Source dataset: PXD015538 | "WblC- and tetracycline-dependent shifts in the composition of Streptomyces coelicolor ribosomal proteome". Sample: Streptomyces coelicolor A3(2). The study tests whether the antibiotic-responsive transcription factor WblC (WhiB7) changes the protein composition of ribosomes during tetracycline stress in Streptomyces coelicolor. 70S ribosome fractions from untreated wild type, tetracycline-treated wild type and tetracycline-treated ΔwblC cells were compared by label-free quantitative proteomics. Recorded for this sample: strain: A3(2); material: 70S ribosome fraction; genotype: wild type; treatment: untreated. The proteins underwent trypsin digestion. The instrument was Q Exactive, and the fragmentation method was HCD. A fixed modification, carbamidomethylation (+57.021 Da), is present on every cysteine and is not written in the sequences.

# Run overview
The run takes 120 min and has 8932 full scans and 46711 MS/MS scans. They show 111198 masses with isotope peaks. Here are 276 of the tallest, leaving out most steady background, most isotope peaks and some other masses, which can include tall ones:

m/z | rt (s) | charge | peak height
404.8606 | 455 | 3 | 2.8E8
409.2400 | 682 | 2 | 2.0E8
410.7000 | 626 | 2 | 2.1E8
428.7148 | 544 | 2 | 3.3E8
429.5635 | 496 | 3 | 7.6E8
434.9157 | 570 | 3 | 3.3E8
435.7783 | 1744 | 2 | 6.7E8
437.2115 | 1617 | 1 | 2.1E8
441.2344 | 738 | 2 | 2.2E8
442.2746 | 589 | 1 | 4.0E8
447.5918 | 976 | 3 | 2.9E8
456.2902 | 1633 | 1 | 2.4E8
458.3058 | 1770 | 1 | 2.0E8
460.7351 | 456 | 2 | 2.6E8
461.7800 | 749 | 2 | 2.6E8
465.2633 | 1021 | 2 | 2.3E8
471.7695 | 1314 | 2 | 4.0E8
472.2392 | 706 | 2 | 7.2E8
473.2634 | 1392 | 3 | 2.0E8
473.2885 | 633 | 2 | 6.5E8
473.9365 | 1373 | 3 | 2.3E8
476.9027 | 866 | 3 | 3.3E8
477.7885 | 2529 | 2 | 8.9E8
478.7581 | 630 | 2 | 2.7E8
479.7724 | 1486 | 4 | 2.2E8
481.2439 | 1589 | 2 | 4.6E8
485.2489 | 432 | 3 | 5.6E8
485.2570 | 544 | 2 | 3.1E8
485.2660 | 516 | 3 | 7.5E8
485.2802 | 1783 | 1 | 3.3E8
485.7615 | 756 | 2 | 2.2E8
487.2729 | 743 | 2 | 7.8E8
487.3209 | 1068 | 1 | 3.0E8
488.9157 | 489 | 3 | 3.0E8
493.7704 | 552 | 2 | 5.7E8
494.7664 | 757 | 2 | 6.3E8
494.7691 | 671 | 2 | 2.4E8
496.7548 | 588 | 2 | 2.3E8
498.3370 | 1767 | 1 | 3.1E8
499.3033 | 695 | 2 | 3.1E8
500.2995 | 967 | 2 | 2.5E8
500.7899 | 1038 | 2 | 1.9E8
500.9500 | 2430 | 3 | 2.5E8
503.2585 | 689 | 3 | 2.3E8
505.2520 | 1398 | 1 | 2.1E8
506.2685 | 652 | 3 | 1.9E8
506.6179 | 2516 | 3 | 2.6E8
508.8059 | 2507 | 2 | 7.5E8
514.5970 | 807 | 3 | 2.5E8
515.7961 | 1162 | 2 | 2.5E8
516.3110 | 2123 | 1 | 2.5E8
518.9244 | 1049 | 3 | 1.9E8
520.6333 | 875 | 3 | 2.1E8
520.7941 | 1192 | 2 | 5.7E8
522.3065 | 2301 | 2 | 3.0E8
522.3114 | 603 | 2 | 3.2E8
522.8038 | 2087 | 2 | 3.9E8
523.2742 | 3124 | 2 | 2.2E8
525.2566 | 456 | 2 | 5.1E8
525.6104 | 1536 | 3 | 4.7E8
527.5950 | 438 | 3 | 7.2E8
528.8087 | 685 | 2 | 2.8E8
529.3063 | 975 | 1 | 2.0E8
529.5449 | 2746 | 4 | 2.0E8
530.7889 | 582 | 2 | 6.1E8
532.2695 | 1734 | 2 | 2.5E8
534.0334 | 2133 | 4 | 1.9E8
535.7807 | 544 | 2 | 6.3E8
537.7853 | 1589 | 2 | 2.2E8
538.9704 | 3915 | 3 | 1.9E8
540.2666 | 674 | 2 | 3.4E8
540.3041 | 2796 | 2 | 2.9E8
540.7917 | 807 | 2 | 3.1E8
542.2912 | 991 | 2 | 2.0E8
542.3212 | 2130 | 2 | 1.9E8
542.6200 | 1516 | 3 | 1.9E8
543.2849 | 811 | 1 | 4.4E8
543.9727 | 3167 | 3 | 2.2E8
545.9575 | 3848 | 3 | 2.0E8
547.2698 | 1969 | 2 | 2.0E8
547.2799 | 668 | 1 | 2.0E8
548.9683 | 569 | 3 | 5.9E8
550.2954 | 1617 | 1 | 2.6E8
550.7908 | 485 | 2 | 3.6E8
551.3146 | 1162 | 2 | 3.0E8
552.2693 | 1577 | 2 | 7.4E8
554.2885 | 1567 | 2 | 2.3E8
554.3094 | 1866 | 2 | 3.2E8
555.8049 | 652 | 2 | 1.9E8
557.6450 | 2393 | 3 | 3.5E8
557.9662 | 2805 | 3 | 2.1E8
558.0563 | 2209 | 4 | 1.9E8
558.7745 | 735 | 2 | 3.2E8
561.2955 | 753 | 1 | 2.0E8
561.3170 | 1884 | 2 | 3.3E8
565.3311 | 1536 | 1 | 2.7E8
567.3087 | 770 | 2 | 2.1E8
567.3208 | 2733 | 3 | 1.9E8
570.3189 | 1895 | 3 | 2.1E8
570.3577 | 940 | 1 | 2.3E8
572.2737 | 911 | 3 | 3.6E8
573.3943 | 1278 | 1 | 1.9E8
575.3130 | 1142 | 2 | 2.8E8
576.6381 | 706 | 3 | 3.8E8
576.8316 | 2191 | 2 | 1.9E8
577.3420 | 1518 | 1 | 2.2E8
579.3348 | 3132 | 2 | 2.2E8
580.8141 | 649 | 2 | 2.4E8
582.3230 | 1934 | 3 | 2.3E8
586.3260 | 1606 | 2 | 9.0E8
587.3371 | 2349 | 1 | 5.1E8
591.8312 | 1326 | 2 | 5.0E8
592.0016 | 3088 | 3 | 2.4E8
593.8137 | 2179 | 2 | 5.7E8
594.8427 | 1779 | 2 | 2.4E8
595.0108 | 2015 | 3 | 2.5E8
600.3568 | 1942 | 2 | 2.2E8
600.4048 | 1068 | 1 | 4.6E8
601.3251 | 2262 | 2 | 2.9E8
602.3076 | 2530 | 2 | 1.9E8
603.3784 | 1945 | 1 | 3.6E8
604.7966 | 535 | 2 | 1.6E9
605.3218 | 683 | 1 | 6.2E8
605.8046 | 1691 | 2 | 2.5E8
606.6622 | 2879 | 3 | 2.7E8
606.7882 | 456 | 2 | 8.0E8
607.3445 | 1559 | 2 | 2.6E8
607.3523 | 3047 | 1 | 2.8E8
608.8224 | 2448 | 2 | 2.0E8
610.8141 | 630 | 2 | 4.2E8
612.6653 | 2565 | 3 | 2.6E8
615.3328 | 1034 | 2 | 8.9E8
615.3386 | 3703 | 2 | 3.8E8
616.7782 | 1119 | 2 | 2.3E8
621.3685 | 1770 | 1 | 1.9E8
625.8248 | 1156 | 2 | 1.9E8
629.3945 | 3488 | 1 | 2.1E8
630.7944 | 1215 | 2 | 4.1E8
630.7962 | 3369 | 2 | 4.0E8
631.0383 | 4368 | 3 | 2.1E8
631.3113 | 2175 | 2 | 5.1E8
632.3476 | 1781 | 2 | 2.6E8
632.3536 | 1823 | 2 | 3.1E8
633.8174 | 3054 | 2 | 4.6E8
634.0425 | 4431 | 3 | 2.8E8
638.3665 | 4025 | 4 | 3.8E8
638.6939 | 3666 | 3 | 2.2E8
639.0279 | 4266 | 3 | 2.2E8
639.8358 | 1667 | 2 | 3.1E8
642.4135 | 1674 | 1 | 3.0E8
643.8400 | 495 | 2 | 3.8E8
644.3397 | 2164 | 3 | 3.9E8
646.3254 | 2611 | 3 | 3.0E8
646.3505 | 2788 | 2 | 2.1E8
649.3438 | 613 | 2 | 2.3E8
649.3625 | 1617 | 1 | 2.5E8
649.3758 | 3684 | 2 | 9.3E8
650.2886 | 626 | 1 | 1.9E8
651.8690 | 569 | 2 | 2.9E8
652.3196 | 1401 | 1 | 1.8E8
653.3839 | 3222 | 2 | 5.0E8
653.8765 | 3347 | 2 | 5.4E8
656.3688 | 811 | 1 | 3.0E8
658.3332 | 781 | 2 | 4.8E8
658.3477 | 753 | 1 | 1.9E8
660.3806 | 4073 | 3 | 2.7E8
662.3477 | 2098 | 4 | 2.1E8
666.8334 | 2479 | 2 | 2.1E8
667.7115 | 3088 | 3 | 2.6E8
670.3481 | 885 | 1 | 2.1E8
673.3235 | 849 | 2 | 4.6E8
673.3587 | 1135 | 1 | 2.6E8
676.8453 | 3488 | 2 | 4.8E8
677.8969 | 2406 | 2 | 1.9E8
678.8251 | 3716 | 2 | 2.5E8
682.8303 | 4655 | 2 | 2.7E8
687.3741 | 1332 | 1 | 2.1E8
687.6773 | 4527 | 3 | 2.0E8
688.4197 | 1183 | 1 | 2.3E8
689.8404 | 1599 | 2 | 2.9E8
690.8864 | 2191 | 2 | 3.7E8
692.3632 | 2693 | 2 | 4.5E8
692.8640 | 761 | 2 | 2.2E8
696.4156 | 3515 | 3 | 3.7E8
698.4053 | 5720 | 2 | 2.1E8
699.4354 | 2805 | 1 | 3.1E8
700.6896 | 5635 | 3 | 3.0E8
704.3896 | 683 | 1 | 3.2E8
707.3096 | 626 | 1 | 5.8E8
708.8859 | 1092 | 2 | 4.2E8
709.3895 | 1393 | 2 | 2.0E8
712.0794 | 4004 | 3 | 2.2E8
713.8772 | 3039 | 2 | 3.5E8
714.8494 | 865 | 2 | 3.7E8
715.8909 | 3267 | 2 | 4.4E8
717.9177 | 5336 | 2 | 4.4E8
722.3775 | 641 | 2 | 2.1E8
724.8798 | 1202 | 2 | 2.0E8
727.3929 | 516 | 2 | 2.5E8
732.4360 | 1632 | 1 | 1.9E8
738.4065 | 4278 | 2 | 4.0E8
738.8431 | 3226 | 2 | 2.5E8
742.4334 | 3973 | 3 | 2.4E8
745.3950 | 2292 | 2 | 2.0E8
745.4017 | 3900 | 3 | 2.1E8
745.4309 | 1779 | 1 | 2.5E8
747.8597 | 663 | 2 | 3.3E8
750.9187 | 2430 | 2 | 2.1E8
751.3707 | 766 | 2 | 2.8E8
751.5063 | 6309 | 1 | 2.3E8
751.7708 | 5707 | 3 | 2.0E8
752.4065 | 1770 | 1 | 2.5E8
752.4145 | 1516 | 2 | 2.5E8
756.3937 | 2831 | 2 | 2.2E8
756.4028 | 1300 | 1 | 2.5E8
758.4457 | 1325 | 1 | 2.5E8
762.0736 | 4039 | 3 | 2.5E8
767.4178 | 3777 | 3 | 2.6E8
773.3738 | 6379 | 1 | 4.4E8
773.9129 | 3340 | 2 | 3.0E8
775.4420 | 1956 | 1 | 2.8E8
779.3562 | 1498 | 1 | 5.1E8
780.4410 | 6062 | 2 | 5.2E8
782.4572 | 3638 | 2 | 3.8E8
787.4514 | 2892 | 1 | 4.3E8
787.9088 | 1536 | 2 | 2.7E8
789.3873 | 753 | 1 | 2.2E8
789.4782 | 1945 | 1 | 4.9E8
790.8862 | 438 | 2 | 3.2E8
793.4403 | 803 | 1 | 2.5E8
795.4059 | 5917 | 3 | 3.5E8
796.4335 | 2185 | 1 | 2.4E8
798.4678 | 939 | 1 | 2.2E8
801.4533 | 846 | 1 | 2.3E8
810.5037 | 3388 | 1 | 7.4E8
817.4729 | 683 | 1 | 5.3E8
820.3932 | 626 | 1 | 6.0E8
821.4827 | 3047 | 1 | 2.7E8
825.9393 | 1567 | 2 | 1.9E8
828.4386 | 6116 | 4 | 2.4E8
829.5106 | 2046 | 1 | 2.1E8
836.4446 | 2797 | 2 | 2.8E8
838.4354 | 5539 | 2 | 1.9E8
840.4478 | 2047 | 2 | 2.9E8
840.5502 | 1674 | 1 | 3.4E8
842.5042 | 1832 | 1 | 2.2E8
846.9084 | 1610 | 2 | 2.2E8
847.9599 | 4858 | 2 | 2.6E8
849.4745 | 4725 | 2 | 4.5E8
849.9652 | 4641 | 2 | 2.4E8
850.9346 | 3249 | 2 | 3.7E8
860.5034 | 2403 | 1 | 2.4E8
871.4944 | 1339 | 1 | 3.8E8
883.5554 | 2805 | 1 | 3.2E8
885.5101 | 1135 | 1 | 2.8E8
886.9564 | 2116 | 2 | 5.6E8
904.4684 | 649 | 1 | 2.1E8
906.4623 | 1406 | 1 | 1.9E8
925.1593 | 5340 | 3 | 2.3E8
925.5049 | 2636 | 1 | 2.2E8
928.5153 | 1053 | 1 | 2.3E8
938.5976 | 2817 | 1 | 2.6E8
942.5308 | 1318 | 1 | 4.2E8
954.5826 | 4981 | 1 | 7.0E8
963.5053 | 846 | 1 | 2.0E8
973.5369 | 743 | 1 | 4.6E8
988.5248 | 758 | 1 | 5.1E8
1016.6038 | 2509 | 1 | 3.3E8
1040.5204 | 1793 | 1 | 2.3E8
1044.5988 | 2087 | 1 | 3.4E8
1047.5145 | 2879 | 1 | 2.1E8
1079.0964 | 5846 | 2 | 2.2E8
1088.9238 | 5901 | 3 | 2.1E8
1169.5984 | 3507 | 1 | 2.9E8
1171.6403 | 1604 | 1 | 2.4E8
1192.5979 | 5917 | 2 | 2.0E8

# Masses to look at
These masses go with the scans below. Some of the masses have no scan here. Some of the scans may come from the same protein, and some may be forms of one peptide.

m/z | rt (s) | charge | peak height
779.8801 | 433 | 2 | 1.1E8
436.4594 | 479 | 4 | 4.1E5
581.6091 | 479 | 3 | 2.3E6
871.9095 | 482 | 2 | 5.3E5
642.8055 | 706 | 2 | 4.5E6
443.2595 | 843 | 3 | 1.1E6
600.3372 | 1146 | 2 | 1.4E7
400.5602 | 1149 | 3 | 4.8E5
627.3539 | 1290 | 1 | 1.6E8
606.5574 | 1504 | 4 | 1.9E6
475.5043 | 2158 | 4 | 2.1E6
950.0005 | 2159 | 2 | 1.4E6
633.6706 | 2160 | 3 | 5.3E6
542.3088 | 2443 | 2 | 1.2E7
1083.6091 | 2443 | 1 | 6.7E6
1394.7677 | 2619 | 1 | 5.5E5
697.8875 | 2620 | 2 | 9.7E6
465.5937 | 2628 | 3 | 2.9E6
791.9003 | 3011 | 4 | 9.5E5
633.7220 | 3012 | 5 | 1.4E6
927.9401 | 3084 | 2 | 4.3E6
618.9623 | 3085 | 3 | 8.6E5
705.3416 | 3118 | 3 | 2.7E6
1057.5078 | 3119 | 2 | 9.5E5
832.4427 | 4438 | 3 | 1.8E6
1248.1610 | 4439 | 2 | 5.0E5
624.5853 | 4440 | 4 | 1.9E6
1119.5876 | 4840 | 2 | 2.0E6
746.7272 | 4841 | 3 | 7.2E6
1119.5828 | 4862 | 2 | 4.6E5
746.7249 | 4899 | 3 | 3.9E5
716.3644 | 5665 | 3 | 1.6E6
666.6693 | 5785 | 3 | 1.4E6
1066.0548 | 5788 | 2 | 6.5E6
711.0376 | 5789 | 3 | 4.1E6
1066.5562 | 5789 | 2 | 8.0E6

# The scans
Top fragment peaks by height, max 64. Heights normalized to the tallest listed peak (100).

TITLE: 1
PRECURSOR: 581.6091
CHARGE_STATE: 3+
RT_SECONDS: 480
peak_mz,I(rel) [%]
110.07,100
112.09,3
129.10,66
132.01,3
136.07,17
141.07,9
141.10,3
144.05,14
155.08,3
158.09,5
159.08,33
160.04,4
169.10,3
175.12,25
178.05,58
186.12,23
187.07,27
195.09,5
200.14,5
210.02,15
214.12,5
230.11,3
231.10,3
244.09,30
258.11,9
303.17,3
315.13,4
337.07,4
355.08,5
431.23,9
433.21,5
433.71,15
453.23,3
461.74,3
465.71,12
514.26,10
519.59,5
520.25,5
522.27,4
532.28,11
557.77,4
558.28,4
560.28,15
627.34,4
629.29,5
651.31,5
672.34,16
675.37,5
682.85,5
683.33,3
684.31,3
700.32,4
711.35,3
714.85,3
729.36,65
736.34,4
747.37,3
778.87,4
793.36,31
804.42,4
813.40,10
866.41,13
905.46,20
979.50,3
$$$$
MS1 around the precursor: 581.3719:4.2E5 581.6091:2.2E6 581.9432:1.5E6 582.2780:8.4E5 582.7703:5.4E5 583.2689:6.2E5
Suggested sequence: DAGAKADALHGGM(+15.99)TQGAR, high, 99%
Protein: ATP-dependent RNA helicase (SCO4096, Q9RKJ0)
Peaks accounted for:
110.07: Imm-H
729.36: y8-CH4SO
159.08: a2
793.36: y8
244.09: b3
187.07: b2
175.12: y1
672.34: y7-CH4SO
433.71: y9-CH4SO++
560.28: precursor-CH4SO+++
866.41: y9-CH4SO
465.71: y9++
532.28: y5
813.40: b9
514.26: b6
431.23: y4
258.11: internal ADA
158.09: y1-NH3
682.85: y14-CH4SO++
200.14: internal AK
519.59: y16+++
195.09: internal HG
629.29: b7
557.77: y11++
778.87: y16++
315.13: b4
522.27: y10++
736.34: y7
700.32: b8
112.09: Imm-R-NH3
714.85: y14++
230.11: internal TQ
303.17: y3
979.50: y10-CH4SO

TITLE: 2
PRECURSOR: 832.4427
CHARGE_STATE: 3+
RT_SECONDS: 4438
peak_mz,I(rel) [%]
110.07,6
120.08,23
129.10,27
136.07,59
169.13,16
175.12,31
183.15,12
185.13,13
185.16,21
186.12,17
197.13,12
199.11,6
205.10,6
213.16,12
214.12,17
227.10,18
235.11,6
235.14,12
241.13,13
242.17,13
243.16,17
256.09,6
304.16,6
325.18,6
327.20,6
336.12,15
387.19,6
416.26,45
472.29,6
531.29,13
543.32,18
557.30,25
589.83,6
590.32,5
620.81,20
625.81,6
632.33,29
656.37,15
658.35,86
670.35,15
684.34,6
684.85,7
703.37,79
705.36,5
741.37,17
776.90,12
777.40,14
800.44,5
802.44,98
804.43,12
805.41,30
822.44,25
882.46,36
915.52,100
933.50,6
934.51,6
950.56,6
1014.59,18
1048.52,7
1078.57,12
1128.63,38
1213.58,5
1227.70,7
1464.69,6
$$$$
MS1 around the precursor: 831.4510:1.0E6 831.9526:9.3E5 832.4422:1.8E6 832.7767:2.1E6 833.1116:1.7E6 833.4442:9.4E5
Suggested sequence: TRTLADFKDGYVNVLVATDVAAR, high, 99%
Protein: ATP-dependent RNA helicase (SCO4096, Q9RKJ0)
Peaks accounted for:
915.52: y9
802.44: y8
658.35: b6
703.37: y7
136.07: Imm-Y
416.26: y4
1128.63: y11
175.12: y1
805.41: b7
632.33: y6
120.08: Imm-F
185.16: internal VL-CO
543.32: b5
1014.59: y10
186.12: internal VN-CO
741.37: b13++
214.12: internal VN
336.12: internal DGY
185.13: internal LA
241.13: b2-NH3
531.29: y5
213.16: internal VL
1227.70: y12
684.85: b12++ isotope
625.81: b11-H2O++
472.29: b4
387.19: internal VATD
684.34: b12++
1464.69: b13-NH3

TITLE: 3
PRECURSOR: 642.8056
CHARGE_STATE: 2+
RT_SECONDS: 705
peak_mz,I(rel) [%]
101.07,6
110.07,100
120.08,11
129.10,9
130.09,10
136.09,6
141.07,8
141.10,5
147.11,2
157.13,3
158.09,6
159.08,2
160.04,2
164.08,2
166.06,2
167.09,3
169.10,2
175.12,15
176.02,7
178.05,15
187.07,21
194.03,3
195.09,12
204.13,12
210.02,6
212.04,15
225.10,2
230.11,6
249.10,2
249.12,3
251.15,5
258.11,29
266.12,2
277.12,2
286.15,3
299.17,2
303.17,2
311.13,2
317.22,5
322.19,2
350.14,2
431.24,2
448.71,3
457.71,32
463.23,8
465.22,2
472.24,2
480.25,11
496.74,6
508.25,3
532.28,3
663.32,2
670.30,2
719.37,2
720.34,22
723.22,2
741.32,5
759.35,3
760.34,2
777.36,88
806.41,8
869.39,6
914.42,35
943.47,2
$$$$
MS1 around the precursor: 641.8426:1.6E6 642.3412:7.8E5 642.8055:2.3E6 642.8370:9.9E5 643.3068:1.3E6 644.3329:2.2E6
Against scan 1, the neutral mass is about 458.21 Da lighter. Recurring here: that scan's y1, y3, y4 and y5.
Suggested sequence: ADALHGGMTQGAR, high, 99%
Protein: ATP-dependent RNA helicase (SCO4096, Q9RKJ0)
Peaks accounted for:
110.07: Imm-H
777.36: y8
914.42: y9
457.71: y9++
258.11: b3
720.34: y7
187.07: b2
175.12: y1
195.09: internal HG
480.25: a5
101.07: Imm-Q
158.09: y1-NH3
230.11: a3
251.15: internal LH
532.28: y5
508.25: b5
286.15: y3-NH3
759.35: y8-H2O
167.09: internal HG-CO
159.08: a2
322.19: internal ALH
760.34: y8-NH3
663.32: y6
303.17: y3
431.24: y4

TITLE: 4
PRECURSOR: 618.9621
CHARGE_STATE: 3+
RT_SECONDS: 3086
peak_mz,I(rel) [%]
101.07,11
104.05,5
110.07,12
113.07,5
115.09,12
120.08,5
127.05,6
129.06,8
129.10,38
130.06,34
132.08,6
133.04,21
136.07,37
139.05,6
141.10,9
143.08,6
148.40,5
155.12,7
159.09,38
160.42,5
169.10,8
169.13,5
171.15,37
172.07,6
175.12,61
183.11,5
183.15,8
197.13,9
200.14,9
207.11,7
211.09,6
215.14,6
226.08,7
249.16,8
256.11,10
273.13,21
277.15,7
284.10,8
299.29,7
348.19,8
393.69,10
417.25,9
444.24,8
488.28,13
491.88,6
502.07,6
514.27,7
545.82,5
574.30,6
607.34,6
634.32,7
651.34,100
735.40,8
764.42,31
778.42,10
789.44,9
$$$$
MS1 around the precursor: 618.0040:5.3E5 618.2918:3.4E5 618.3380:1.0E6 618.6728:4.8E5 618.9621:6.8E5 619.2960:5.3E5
Suggested sequence: VVCGGTSMGNQIYALER, fairly high, 90%
Protein: ATP-dependent RNA helicase (SCO4096, Q9RKJ0)
Peaks accounted for:
651.34: y5
175.12: y1
136.07: Imm-Y
171.15: a2
764.42: y6
133.04: Imm-C(cam)
488.28: y4
101.07: Imm-Q
417.25: y3
348.19: internal IYA
634.32: y5-NH3
104.05: Imm-M

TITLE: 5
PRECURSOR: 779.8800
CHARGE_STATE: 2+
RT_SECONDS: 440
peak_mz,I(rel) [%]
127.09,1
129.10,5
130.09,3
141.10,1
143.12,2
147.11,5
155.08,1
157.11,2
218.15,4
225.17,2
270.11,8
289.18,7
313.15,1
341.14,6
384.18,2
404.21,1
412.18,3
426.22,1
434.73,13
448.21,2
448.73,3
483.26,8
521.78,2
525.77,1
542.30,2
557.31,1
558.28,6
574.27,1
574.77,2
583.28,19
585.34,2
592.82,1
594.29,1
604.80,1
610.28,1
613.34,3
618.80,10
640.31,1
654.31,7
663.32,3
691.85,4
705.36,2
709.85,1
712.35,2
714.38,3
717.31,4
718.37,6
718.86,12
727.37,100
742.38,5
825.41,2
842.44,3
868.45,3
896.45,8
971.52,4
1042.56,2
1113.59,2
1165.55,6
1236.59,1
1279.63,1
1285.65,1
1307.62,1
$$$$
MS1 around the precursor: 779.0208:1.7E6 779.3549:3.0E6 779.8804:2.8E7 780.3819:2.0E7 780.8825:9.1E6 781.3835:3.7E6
Suggested sequence: ADALHGGM(+15.99)TQGARTR picked at isotope +1, low, 60%
Protein: ATP-dependent RNA helicase (SCO4096, Q9RKJ0), if the peptide is right
Peaks accounted for:
157.11: y1-H2O
594.29: y11++
525.77: y10++

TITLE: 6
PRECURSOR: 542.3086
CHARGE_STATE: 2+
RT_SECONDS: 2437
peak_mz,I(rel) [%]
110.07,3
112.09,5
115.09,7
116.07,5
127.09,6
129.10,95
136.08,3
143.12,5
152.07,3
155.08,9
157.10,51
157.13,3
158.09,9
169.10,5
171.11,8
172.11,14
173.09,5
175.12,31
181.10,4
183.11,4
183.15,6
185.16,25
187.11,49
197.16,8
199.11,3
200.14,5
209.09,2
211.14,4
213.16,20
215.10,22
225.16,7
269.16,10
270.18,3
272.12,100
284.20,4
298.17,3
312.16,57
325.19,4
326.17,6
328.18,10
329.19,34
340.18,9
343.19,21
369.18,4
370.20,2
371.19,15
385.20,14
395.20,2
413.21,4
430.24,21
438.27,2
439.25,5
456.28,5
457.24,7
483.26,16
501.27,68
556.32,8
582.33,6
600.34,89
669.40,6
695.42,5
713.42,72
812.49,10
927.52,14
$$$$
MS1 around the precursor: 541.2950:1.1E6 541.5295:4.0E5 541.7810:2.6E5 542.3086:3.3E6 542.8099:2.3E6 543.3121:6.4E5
Suggested sequence: GVDVLVATPGR, high, 99%
Protein: ATP-dependent RNA helicase (SCO4096, Q9RKJ0)
Peaks accounted for:
272.12: b3
129.10: a2
600.34: y6
713.42: y7
501.27: y5
312.16: y3-NH3
157.10: b2
187.11: internal VD-CO
329.19: y3
175.12: y1
185.16: internal VL-CO
215.10: internal VD
430.24: y4
343.19: a4
213.16: internal VL
483.26: y5-H2O
371.19: b4
927.52: y9
328.18: internal DVL
812.49: y8
158.09: y1-NH3
155.08: internal PG
171.11: internal VA
582.33: y6-H2O
127.09: internal PG-CO
112.09: Imm-R-NH3
173.09: internal AT
143.12: internal VA-CO
695.42: y7-H2O
413.21: y4-NH3
284.20: internal LVA
181.10: internal TP-H2O
199.11: internal TP

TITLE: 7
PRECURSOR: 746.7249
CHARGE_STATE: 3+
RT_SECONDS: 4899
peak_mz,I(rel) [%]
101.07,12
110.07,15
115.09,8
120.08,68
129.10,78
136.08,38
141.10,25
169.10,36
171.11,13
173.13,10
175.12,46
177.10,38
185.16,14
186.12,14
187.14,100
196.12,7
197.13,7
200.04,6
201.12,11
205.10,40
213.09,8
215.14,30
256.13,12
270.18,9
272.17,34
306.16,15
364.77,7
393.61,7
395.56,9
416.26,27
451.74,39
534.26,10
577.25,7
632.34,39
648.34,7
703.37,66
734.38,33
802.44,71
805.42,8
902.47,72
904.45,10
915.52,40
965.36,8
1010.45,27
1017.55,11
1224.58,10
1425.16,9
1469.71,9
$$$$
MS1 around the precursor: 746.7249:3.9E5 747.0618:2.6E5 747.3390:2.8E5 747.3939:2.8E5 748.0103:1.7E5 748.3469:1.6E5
Relative to scan 2, this peptide measures about 257.15 Da lighter. The peaks in common include that scan's y1, y4, y6, y7, y8 and y9. Shifted by that mass: scan 2's b4 to 215.14 (b2 here).
Suggested sequence: TLADFKDGYVNVLVATDVAAR, fairly high, 90%
Protein: ATP-dependent RNA helicase (SCO4096, Q9RKJ0)
Peaks accounted for:
187.14: a2
802.44: y8
120.08: Imm-F
703.37: y7
175.12: y1
915.52: y9
632.34: y6
136.08: Imm-Y
215.14: b2
416.26: y4
171.11: internal VA
1224.58: b11
197.13: b2-H2O

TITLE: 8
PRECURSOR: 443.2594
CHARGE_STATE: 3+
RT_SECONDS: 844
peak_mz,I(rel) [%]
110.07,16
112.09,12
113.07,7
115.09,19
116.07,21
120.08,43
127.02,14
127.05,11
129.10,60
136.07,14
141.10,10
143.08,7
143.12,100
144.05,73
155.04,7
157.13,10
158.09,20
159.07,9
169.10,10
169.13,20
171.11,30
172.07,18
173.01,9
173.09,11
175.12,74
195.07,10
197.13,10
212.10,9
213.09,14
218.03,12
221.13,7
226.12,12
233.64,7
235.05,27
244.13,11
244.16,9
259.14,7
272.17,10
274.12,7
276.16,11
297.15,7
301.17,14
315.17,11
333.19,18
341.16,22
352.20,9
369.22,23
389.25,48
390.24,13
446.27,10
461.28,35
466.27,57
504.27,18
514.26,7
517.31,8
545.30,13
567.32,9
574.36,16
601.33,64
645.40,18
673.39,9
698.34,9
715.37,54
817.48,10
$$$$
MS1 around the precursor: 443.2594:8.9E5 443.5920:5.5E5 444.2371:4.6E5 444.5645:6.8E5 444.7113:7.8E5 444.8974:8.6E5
Suggested sequence: DKAPVTAAIASRK, fairly high, 90%
Protein: ATP-dependent RNA helicase (SCO4096, Q9RKJ0)
Peaks accounted for:
129.10: y1-H2O
461.28: y4
333.19: b7-H2O++
504.27: b11-H2O++
645.40: y6
574.36: y5
390.24: y3
112.09: Imm-R-NH3
226.12: b2-H2O
244.13: b2
315.17: b3
817.48: y8
297.15: b3-H2O

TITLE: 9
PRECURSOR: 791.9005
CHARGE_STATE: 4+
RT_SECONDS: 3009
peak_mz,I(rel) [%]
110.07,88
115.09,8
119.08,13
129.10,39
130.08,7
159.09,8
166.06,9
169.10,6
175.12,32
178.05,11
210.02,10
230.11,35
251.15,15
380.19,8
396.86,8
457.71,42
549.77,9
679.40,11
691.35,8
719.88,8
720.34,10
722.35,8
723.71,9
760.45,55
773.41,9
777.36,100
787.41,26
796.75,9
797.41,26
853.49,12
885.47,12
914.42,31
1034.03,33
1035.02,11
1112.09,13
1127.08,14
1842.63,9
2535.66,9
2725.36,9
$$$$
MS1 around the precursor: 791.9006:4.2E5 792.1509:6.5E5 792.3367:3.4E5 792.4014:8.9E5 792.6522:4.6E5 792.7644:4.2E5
Compared with scan 3, the neutral mass is about 1879.98 Da heavier. The peaks in common include that scan's y1, y7, y8, y9 and y9++.
Suggested sequence: TQLGADRVAEQLRDAGAKADALHGGMTQGAR, fairly high, 90%
Protein: ATP-dependent RNA helicase (SCO4096, Q9RKJ0)
Peaks accounted for:
777.36: y8
110.07: Imm-H
457.71: y9++
230.11: b2
1034.03: b20++
175.12: y1
914.42: y9
787.41: precursor-H2O++++
251.15: internal LH
720.34: y7
796.75: b23+++
549.77: y11++
719.88: b13++

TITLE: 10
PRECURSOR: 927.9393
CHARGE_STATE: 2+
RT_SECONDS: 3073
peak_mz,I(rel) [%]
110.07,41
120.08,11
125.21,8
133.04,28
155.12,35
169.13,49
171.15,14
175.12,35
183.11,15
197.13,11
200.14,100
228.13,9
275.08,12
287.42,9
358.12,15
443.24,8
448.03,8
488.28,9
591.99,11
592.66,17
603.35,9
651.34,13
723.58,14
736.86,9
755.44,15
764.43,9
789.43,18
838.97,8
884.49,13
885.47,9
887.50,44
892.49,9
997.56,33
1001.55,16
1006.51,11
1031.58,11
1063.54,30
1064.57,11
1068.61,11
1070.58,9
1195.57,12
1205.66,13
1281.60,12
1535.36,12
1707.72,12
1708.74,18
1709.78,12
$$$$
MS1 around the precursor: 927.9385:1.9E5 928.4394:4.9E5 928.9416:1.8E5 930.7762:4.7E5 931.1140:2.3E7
Same neutral mass as scan 4, in a different charge state and at about the same time. The peaks in common include that scan's y1, y4, y5 and y6.
Suggested sequence: VVCGGTSMGNQIYALER, fairly high, 90%
Protein: ATP-dependent RNA helicase (SCO4096, Q9RKJ0)
Peaks accounted for:
175.12: y1
1063.54: y9
133.04: Imm-C(cam)
171.15: a2
651.34: y5
1281.60: y11
1006.51: y8
488.28: y4
764.43: y6
892.49: y7

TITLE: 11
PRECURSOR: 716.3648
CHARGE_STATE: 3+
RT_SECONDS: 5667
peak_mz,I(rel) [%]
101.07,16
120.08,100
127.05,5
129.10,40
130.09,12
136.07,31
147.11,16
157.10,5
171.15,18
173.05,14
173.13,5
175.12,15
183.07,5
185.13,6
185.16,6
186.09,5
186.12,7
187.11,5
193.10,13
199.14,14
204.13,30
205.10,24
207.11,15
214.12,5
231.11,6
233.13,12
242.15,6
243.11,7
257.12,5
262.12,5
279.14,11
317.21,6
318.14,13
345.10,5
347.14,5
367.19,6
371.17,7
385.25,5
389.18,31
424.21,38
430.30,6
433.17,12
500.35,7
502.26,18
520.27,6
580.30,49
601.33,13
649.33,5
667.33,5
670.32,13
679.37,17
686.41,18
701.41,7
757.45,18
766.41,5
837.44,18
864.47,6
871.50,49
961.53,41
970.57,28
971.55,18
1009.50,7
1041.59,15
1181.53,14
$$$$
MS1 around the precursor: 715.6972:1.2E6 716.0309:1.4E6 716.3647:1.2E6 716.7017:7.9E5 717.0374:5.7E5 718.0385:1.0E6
Suggested sequence: ELAM(+15.99)QVADALQPYGDVLGLK, fairly high, 85%
Protein: ATP-dependent RNA helicase (SCO4096, Q9RKJ0)
Peaks accounted for:
961.53: y9
129.10: y1-H2O
136.07: Imm-Y
147.11: y1
101.07: Imm-Q
670.32: b6-H2O
130.09: y1-NH3
701.41: y7
430.30: y4
864.47: y8
317.21: y3

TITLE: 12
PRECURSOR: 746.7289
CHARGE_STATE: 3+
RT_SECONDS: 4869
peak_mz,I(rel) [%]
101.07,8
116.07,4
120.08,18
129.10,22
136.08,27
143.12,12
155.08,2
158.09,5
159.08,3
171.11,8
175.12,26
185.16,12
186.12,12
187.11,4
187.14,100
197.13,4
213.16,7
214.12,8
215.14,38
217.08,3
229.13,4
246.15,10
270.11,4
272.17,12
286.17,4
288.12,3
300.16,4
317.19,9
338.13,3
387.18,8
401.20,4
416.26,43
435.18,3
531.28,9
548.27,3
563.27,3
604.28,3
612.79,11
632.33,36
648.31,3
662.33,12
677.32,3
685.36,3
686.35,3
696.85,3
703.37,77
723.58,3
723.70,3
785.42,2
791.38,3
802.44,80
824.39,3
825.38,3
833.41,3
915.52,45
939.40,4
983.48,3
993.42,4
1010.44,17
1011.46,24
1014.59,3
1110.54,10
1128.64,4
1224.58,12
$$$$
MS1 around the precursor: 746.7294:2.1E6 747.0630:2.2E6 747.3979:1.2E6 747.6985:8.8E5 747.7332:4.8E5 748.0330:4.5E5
The same precursor as scan 7. The peaks in common include that scan's b2, b11, y1, y4, y6, y7, y8 and y9.
Suggested sequence: TLADFKDGYVNVLVATDVAAR, high, 99%
Protein: ATP-dependent RNA helicase (SCO4096, Q9RKJ0)
Peaks accounted for:
187.14: a2
802.44: y8
703.37: y7
915.52: y9
416.26: y4
215.14: b2
632.33: y6
136.08: Imm-Y
175.12: y1
1011.46: b9
120.08: Imm-F
185.16: internal VL-CO
143.12: internal VA-CO
186.12: internal VN-CO
1224.58: b11
662.33: b12++
612.79: b11++
1110.54: b10
246.15: y2
531.28: y5
317.19: y3
171.11: internal VA
214.12: internal VN
387.18: internal VATD
213.16: internal VL
158.09: y1-NH3
1128.64: y11
229.13: y2-NH3
270.11: internal ATD-H2O
286.17: b3
300.16: y3-NH3
197.13: b2-H2O
401.20: b4
604.28: b11-NH3++
288.12: internal ATD
791.38: b7
686.35: y7-NH3
1014.59: y10
435.18: internal DGYV
685.36: y7-H2O
548.27: b5
983.48: a9
217.08: internal TD
785.42: y8-NH3

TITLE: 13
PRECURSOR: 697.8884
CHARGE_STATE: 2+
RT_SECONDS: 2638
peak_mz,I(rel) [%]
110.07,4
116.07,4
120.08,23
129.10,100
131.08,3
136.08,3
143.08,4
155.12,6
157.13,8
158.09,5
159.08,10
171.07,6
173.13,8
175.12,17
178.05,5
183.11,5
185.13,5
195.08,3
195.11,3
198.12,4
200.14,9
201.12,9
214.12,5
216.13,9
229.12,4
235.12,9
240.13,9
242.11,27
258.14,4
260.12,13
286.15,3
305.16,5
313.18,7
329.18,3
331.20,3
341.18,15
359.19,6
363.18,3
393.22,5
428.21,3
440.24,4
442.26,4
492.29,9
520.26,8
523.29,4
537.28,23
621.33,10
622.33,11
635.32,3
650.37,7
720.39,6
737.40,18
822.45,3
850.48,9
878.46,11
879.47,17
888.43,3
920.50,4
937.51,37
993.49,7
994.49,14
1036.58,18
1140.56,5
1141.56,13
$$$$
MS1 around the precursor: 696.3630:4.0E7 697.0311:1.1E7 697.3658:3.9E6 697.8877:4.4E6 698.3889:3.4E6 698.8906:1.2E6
Suggested sequence: TGTVVSLSLPHQR, high, 99%
Protein: ATP-dependent RNA helicase (SCO4096, Q9RKJ0)
Peaks accounted for:
937.51: y8
242.11: b3-H2O
537.28: y4
1036.58: y9
737.40: y6
175.12: y1
341.18: b4-H2O
260.12: b3
159.08: b2
240.13: internal GTV-H2O
850.48: y7
520.26: y4-NH3
650.37: y5
359.19: b4
158.09: y1-NH3
110.07: Imm-H
258.14: internal GTV
286.15: y2-NH3
363.18: internal PHQ
331.20: a4
131.08: a2

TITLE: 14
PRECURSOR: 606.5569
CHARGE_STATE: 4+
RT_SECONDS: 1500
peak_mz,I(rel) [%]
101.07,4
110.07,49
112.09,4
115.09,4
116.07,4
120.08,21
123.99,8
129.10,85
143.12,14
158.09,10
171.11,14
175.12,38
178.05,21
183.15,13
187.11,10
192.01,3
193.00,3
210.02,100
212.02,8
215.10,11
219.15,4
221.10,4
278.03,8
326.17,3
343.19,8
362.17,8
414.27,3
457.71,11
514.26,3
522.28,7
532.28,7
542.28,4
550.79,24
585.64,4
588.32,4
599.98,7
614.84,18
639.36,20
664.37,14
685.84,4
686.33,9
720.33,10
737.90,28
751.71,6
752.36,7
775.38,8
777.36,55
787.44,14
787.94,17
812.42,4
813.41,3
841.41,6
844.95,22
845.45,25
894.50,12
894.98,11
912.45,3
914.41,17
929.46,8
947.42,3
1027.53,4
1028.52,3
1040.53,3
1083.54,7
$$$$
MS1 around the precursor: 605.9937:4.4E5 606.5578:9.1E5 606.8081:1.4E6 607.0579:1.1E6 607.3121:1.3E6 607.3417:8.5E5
Relative to scan 9, the neutral mass is about 741.37 Da lighter. Shared peaks include scan 9's y1, y7, y8, y9 and y9++.
Suggested sequence: VAEQLRDAGAKADALHGGMTQGAR, fairly high, 90%
Protein: ATP-dependent RNA helicase (SCO4096, Q9RKJ0)
Peaks accounted for:
777.36: y8
110.07: Imm-H
175.12: y1
914.41: y9
143.12: a2
171.11: b2
457.71: y9++
158.09: y1-NH3
720.33: y7
775.38: y23+++
532.28: y5
751.71: y22+++
112.09: Imm-R-NH3
812.42: b7
101.07: Imm-Q

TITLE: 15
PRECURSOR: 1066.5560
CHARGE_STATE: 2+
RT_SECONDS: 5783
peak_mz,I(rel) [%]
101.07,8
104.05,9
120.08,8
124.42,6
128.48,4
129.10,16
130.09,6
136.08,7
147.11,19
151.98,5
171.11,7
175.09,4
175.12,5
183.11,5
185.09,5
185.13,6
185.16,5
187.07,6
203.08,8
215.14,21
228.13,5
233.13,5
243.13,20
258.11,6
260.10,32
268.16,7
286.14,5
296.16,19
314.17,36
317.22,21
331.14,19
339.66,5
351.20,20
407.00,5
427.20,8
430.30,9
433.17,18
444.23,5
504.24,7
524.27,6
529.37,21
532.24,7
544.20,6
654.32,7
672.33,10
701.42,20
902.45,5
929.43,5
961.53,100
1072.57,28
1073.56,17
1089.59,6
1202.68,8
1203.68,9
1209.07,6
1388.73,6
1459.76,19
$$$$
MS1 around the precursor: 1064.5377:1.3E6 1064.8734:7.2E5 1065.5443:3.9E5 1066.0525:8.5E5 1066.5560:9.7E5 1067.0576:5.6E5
Suggested sequence: ELAMQVADALQPYGDVLGLK picked at isotope +1, high, 99%
Protein: ATP-dependent RNA helicase (SCO4096, Q9RKJ0)
Peaks accounted for:
961.53: y9
314.17: b3
260.10: internal MQ
1072.57: y10-NH3
529.37: y5
215.14: a2
317.22: y3
243.13: b2
701.42: y7
1459.76: y14
296.16: b3-H2O
147.11: y1
331.14: internal AMQ
433.17: internal PYGD
129.10: y1-H2O
672.33: b6
1203.68: y11 isotope
430.30: y4
104.05: Imm-M
101.07: Imm-Q
203.08: internal AM
427.20: b4-H2O
1202.68: y11
654.32: b6-H2O
136.08: Imm-Y
171.11: internal VA
1089.59: y10
258.11: internal ADA
1388.73: y13
187.07: internal AD
130.09: y1-NH3
185.13: internal LA
929.43: b9
286.14: internal VAD
228.13: internal QV
175.09: internal AM-CO

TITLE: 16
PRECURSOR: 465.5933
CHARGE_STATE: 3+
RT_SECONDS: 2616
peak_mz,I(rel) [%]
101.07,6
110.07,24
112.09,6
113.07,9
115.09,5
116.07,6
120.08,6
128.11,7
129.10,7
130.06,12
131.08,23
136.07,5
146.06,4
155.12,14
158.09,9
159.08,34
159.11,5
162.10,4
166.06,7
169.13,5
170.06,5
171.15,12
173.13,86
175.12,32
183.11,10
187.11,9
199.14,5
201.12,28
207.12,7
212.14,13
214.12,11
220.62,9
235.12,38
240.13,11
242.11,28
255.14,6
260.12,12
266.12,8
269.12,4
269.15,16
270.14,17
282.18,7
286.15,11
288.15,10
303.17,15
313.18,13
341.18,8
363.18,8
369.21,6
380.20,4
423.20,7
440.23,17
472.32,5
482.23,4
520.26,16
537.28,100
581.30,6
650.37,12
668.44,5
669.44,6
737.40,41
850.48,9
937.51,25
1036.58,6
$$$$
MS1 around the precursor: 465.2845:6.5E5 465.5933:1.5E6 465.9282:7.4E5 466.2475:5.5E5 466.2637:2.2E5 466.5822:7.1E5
The same neutral mass as scan 13, in a different charge state and at about the same time. Recurring here: that scan's b3, y1, y4, y5, y6, y7, y8 and y9.
Suggested sequence: TGTVVSLSLPHQR, high, 99%
Protein: ATP-dependent RNA helicase (SCO4096, Q9RKJ0)
Peaks accounted for:
537.28: y4
173.13: internal TV-CO
737.40: y6
235.12: internal PH
159.08: b2
175.12: y1
242.11: b3-H2O
201.12: internal TV
937.51: y8
110.07: Imm-H
131.08: a2
270.14: internal SLS-H2O
440.23: y3
269.15: y4++
520.26: y4-NH3
303.17: y2
171.15: internal VV-CO
650.37: y5
260.12: b3
286.15: y2-NH3
183.11: internal TV-H2O
288.15: internal SLS
187.11: internal VS
850.48: y7
158.09: y1-NH3
220.62: y3++
341.18: b4-H2O
363.18: internal PHQ
266.12: internal HQ
423.20: y3-NH3
207.12: internal PH-CO
101.07: Imm-Q
1036.58: y9
112.09: Imm-R-NH3
159.11: internal VS-CO
199.14: internal VV

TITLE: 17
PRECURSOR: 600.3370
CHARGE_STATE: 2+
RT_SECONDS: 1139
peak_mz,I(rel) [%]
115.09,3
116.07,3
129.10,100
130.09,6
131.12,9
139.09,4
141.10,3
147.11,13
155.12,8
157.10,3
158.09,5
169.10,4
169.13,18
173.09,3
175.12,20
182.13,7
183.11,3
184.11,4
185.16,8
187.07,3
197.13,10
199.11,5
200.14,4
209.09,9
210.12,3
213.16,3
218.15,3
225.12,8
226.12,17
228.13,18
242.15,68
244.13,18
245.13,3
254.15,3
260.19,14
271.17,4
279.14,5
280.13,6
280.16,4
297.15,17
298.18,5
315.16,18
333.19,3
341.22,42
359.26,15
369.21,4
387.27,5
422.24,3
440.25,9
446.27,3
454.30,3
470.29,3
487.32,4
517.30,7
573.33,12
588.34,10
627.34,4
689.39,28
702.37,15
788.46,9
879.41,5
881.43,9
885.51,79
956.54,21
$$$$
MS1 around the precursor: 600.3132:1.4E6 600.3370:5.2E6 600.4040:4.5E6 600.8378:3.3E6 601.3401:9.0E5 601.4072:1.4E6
Compared with scan 8, the neutral mass is about 128.10 Da lighter. Recurring here: scan 8's b2 and b3. Moved by the same mass: that scan's y4 to 333.19 (y3 here), y5 to 446.27 (y4 here), y6 to 517.30 (y5 here), y8 to 689.39 (y7 here).
Suggested sequence: DKAPVTAAIASR, high, 99%
Protein: ATP-dependent RNA helicase (SCO4096, Q9RKJ0)
Peaks accounted for:
885.51: y9
689.39: y7
956.54: y10
175.12: y1
315.16: b3
244.13: b2
226.12: b2-H2O
297.15: b3-H2O
588.34: y6
788.46: y8
440.25: internal PVTAA
517.30: y5
298.18: internal PVT
158.09: y1-NH3
280.16: internal PVT-H2O
369.21: internal APVT
333.19: y3
446.27: y4

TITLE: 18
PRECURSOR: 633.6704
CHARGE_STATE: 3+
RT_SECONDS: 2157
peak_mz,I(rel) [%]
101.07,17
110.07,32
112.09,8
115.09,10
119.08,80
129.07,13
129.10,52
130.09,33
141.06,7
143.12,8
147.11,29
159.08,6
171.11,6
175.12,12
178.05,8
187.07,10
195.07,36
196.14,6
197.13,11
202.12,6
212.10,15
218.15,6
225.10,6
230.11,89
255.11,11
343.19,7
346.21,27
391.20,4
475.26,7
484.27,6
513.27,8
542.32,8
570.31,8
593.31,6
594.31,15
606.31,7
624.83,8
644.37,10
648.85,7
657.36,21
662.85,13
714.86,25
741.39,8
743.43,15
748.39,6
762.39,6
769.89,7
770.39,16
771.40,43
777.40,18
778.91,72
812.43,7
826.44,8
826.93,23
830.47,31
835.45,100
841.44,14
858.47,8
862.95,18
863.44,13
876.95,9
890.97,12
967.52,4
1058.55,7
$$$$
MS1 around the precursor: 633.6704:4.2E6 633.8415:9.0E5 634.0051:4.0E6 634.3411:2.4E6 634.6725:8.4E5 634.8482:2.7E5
Suggested sequence: TQLGADRVAEQLRDAGAK, fairly high, 90%
Protein: ATP-dependent RNA helicase (SCO4096, Q9RKJ0)
Peaks accounted for:
835.45: y16++
230.11: b2
778.91: y15++
129.10: y1-H2O
130.09: y1-NH3
147.11: y1
346.21: y4
826.93: y16-NH3++
657.36: y12++
777.40: b14++
101.07: Imm-Q
770.39: y15-NH3++
212.10: b2-H2O
129.07: internal GA
890.97: y17-NH3++
187.07: internal AD
876.95: b17++
826.44: y16-H2O++
570.31: y11-H2O++
143.12: internal LG-CO
112.09: Imm-R-NH3
513.27: internal QLRD
858.47: y8
741.39: y14-H2O++
769.89: y15-H2O++
1058.55: y10
343.19: b3
648.85: y12-NH3++
218.15: y2
171.11: internal LG
202.12: a2
159.08: internal AD-CO

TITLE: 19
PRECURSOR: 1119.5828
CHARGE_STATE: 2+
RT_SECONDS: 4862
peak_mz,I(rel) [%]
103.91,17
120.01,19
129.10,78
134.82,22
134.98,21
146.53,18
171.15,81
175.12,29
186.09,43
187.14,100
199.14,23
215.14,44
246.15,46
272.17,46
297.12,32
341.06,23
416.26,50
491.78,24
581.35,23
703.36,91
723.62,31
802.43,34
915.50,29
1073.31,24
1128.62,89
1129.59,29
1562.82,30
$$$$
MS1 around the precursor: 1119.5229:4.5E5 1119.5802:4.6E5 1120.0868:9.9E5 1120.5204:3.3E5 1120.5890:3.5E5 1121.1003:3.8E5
Same neutral mass as scan 7, in a different charge state. The peaks in common include that scan's b2, y1, y4, y7 and y8.
Suggested sequence: TLADFKDGYVNVLVATDVAAR, fairly high, 90%
Protein: ATP-dependent RNA helicase (SCO4096, Q9RKJ0)
Peaks accounted for:
187.14: a2
703.36: y7
1128.62: y11
416.26: y4
246.15: y2
215.14: b2
802.43: y8
1562.82: y15
175.12: y1

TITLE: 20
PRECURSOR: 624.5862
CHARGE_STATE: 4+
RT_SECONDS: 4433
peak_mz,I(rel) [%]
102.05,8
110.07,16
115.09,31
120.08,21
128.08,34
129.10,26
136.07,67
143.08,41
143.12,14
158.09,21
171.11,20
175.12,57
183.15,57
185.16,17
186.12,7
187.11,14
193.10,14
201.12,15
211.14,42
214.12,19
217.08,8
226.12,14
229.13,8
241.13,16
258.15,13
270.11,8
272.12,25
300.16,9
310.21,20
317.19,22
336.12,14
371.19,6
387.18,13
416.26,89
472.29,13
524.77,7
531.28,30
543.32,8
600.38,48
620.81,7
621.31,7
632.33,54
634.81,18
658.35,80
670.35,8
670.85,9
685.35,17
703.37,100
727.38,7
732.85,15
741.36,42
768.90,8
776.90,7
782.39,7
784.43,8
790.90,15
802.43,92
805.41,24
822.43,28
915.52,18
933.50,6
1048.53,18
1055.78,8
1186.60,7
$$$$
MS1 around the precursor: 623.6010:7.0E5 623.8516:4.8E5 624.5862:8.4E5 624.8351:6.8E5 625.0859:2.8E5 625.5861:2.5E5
Same neutral mass as scan 2, in a different charge state and at about the same time. The peaks in common include that scan's b13++, y1, y4, y5, y6, y7, y8 and y9.
Suggested sequence: TRTLADFKDGYVNVLVATDVAAR, high, 99%
Protein: ATP-dependent RNA helicase (SCO4096, Q9RKJ0)
Peaks accounted for:
703.37: y7
802.43: y8
416.26: y4
658.35: b6
136.07: Imm-Y
175.12: y1
632.33: y6
741.36: b13++
531.28: y5
805.41: b7
317.19: y3
120.08: Imm-F
158.09: y1-NH3
171.11: internal VA
214.12: internal VN
1048.53: b9
915.52: y9
634.81: b11++
685.35: y7-H2O
241.13: b2-NH3
790.90: b14++
732.85: b13-NH3++
336.12: internal DGY
143.12: internal VA-CO
387.18: internal VATD
258.15: b2
472.29: b4
300.16: y3-NH3
217.08: internal TD
784.43: y8-H2O
229.13: y2-NH3
543.32: b5
524.77: b9++
186.12: internal VN-CO
782.39: b14-NH3++
933.50: b8
Likely also present: AAEVPIVVAVNKIDVEGADPTKVR [z=4] - b2 143.08, b3 272.12, b4 371.19, y5 600.38, y11 1186.60

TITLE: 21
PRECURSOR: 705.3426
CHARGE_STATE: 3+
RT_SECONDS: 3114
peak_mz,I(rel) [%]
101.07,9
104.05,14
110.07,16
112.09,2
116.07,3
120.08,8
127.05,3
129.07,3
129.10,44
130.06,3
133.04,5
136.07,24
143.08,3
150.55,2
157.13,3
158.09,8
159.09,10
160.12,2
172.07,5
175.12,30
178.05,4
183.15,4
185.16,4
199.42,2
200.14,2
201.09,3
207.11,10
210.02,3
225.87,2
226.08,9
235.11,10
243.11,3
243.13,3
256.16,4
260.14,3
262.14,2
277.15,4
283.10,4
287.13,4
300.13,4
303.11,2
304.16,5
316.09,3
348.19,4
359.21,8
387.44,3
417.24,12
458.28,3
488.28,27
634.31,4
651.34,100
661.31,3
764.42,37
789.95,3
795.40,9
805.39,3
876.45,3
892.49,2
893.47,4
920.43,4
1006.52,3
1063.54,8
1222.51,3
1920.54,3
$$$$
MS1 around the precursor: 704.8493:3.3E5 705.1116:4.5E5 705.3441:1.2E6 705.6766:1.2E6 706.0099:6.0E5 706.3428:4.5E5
Against scan 4, the neutral mass is about 259.14 Da heavier. The peaks in common include scan 4's y1, y3, y4, y5 and y6.
Suggested sequence: MKVVCGGTSMGNQIYALER, high, 98%
Protein: ATP-dependent RNA helicase (SCO4096, Q9RKJ0)
Peaks accounted for:
651.34: y5
764.42: y6
175.12: y1
488.28: y4
136.07: Imm-Y
104.05: Imm-M
417.24: y3
235.11: internal YA
207.11: internal YA-CO
101.07: Imm-Q
1063.54: y9
359.21: b3
158.09: y1-NH3
304.16: y2
133.04: Imm-C(cam)
172.07: internal GN
287.13: y2-NH3
348.19: internal IYA
634.31: y5-NH3
277.15: internal IY
300.13: internal GNQ
920.43: b9
458.28: b4
1006.52: y8
243.13: internal LE
243.11: internal NQ
260.14: b2
892.49: y7
303.11: internal MGN
112.09: Imm-R-NH3

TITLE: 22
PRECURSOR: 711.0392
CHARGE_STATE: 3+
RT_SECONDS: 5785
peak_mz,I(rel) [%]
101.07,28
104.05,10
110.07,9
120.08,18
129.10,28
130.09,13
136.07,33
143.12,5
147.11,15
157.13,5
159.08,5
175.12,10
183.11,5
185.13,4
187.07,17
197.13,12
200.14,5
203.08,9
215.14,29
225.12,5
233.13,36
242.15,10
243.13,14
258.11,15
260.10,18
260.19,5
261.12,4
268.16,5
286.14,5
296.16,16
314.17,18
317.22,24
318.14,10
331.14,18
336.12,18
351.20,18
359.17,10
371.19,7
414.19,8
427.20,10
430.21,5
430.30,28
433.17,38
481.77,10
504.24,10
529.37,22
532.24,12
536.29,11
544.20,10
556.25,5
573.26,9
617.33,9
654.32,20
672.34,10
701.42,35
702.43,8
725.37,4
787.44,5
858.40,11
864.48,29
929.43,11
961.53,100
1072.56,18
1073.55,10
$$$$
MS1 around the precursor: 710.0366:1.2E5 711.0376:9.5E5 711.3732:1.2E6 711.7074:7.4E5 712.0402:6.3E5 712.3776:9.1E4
Compared with scan 11, the neutral mass is about 15.98 Da lighter. The peaks in common include scan 11's y1, y3, y4, y7, y8 and y9.
Suggested sequence: ELAMQVADALQPYGDVLGLK, high, 99%
Protein: ATP-dependent RNA helicase (SCO4096, Q9RKJ0)
Peaks accounted for:
961.53: y9
433.17: internal PYGD
233.13: internal PY-CO
701.42: y7
136.07: Imm-Y
864.48: y8
215.14: a2
430.30: y4
129.10: y1-H2O
101.07: Imm-Q
317.22: y3
529.37: y5
654.32: b6-H2O
314.17: b3
331.14: internal AMQ
1072.56: y10-NH3
260.10: internal MQ
336.12: internal YGD
187.07: internal AD
296.16: b3-H2O
147.11: y1
258.11: internal ADA
243.13: b2
130.09: y1-NH3
532.24: internal PYGDV
929.43: b9
536.29: y10-H2O++
858.40: b8
672.34: b6
242.15: internal LQ
318.14: internal PYG
427.20: b4-H2O
359.17: internal MQV
104.05: Imm-M
203.08: internal AM
371.19: internal ADAL
159.08: internal AD-CO
157.13: internal LA-CO
286.14: internal VAD
260.19: y2
430.21: internal AMQV
225.12: b2-H2O
185.13: internal LA
261.12: internal PY
725.37: b7-H2O

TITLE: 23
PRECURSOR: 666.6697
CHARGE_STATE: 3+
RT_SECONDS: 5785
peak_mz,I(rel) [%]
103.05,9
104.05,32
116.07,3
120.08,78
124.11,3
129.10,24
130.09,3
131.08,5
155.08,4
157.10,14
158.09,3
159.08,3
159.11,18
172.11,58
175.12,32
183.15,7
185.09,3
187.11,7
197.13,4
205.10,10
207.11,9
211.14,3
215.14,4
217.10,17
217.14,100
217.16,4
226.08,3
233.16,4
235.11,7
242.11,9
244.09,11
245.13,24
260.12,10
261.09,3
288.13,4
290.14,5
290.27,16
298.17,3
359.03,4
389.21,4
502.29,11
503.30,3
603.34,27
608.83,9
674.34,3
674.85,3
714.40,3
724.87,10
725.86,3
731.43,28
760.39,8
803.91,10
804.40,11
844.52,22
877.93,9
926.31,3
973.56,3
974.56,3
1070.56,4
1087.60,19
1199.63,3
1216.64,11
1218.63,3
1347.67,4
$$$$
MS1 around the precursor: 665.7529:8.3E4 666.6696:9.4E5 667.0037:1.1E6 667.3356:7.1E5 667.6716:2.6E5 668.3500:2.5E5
Suggested sequence: MLFSATMENEIKTLVDR, high, 99%
Protein: ATP-dependent RNA helicase (SCO4096, Q9RKJ0)
Peaks accounted for:
217.14: a2
120.08: Imm-F
104.05: Imm-M
175.12: y1
731.43: y6
603.34: y5
245.13: b2
844.52: y7
1087.60: y9
217.10: internal FS-H2O
244.09: internal EN
1216.64: y10
502.29: y4
803.91: y14++
724.87: y12++
260.12: internal SAT
207.11: internal FS-CO
242.11: internal SAT-H2O
608.83: y10++
760.39: y13++
235.11: internal FS
290.14: y2
131.08: internal SA-CO
389.21: y3
197.13: internal TL-H2O
1347.67: y11
215.14: internal TL
1070.56: y9-NH3
226.08: internal EN-H2O
974.56: y8 isotope
159.08: internal SA
714.40: y6-NH3
1199.63: y10-NH3
973.56: y8
261.09: internal ME
158.09: y1-NH3
674.34: y11++

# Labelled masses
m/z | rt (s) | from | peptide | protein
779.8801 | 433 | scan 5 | ADALHGGM(+15.99)TQGARTR picked at isotope +1 (uncertain) | ATP-dependent RNA helicase (Q9RKJ0), if the peptide is right
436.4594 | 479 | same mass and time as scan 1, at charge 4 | DAGAKADALHGGM(+15.99)TQGAR | ATP-dependent RNA helicase (Q9RKJ0)
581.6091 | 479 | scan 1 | DAGAKADALHGGM(+15.99)TQGAR | ATP-dependent RNA helicase (Q9RKJ0)
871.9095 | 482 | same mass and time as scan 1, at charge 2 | DAGAKADALHGGM(+15.99)TQGAR | ATP-dependent RNA helicase (Q9RKJ0)
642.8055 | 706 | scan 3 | ADALHGGMTQGAR | ATP-dependent RNA helicase (Q9RKJ0)
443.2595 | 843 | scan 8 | DKAPVTAAIASRK | ATP-dependent RNA helicase (Q9RKJ0)
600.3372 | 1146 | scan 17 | DKAPVTAAIASR | ATP-dependent RNA helicase (Q9RKJ0)
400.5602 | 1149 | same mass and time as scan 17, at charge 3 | DKAPVTAAIASR | ATP-dependent RNA helicase (Q9RKJ0)
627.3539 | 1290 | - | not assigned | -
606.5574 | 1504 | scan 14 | VAEQLRDAGAKADALHGGMTQGAR | ATP-dependent RNA helicase (Q9RKJ0)
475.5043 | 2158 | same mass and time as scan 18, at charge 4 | TQLGADRVAEQLRDAGAK | ATP-dependent RNA helicase (Q9RKJ0)
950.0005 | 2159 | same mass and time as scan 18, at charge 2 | TQLGADRVAEQLRDAGAK | ATP-dependent RNA helicase (Q9RKJ0)
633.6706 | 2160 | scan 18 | TQLGADRVAEQLRDAGAK | ATP-dependent RNA helicase (Q9RKJ0)
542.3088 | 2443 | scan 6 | GVDVLVATPGR | ATP-dependent RNA helicase (Q9RKJ0)
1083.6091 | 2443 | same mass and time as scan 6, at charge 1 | GVDVLVATPGR | ATP-dependent RNA helicase (Q9RKJ0)
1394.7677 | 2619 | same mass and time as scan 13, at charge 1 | TGTVVSLSLPHQR | ATP-dependent RNA helicase (Q9RKJ0)
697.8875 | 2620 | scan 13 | TGTVVSLSLPHQR | ATP-dependent RNA helicase (Q9RKJ0)
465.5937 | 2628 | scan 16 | TGTVVSLSLPHQR | ATP-dependent RNA helicase (Q9RKJ0)
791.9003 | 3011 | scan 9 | TQLGADRVAEQLRDAGAKADALHGGMTQGAR | ATP-dependent RNA helicase (Q9RKJ0)
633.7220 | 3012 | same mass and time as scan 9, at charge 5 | TQLGADRVAEQLRDAGAKADALHGGMTQGAR | ATP-dependent RNA helicase (Q9RKJ0)
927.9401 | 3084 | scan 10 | VVCGGTSMGNQIYALER | ATP-dependent RNA helicase (Q9RKJ0)
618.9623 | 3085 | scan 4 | VVCGGTSMGNQIYALER | ATP-dependent RNA helicase (Q9RKJ0)
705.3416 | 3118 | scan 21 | MKVVCGGTSMGNQIYALER | ATP-dependent RNA helicase (Q9RKJ0)
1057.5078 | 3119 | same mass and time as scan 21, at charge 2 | MKVVCGGTSMGNQIYALER | ATP-dependent RNA helicase (Q9RKJ0)
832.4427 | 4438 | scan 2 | TRTLADFKDGYVNVLVATDVAAR | ATP-dependent RNA helicase (Q9RKJ0)
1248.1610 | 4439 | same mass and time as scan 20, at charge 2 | TRTLADFKDGYVNVLVATDVAAR | ATP-dependent RNA helicase (Q9RKJ0)
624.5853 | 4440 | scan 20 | TRTLADFKDGYVNVLVATDVAAR | ATP-dependent RNA helicase (Q9RKJ0)
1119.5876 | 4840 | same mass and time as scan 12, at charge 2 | TLADFKDGYVNVLVATDVAAR | ATP-dependent RNA helicase (Q9RKJ0)
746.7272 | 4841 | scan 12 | TLADFKDGYVNVLVATDVAAR | ATP-dependent RNA helicase (Q9RKJ0)
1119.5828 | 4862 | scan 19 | TLADFKDGYVNVLVATDVAAR | ATP-dependent RNA helicase (Q9RKJ0)
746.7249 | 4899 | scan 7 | TLADFKDGYVNVLVATDVAAR | ATP-dependent RNA helicase (Q9RKJ0)
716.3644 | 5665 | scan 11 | ELAM(+15.99)QVADALQPYGDVLGLK | ATP-dependent RNA helicase (Q9RKJ0)
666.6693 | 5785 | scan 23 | MLFSATMENEIKTLVDR | ATP-dependent RNA helicase (Q9RKJ0)
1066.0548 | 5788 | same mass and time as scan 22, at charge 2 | ELAMQVADALQPYGDVLGLK | ATP-dependent RNA helicase (Q9RKJ0)
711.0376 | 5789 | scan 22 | ELAMQVADALQPYGDVLGLK | ATP-dependent RNA helicase (Q9RKJ0)
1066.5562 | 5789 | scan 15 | ELAMQVADALQPYGDVLGLK picked at isotope +1 | ATP-dependent RNA helicase (Q9RKJ0)

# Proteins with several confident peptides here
- Scans 1, 2, 3, 4, 6, 7, 8, 9, 10, 11, 12, 13, 14, 15, 16, 17, 18, 19, 20, 21, 22 and 23: 15 peptides of ATP-dependent RNA helicase (SCO4096, Q9RKJ0). These scans cover residues 143-192, 241-257, 288-300, 309-362 and 397-409 of its 740 residues. Scan 5 may belong here too.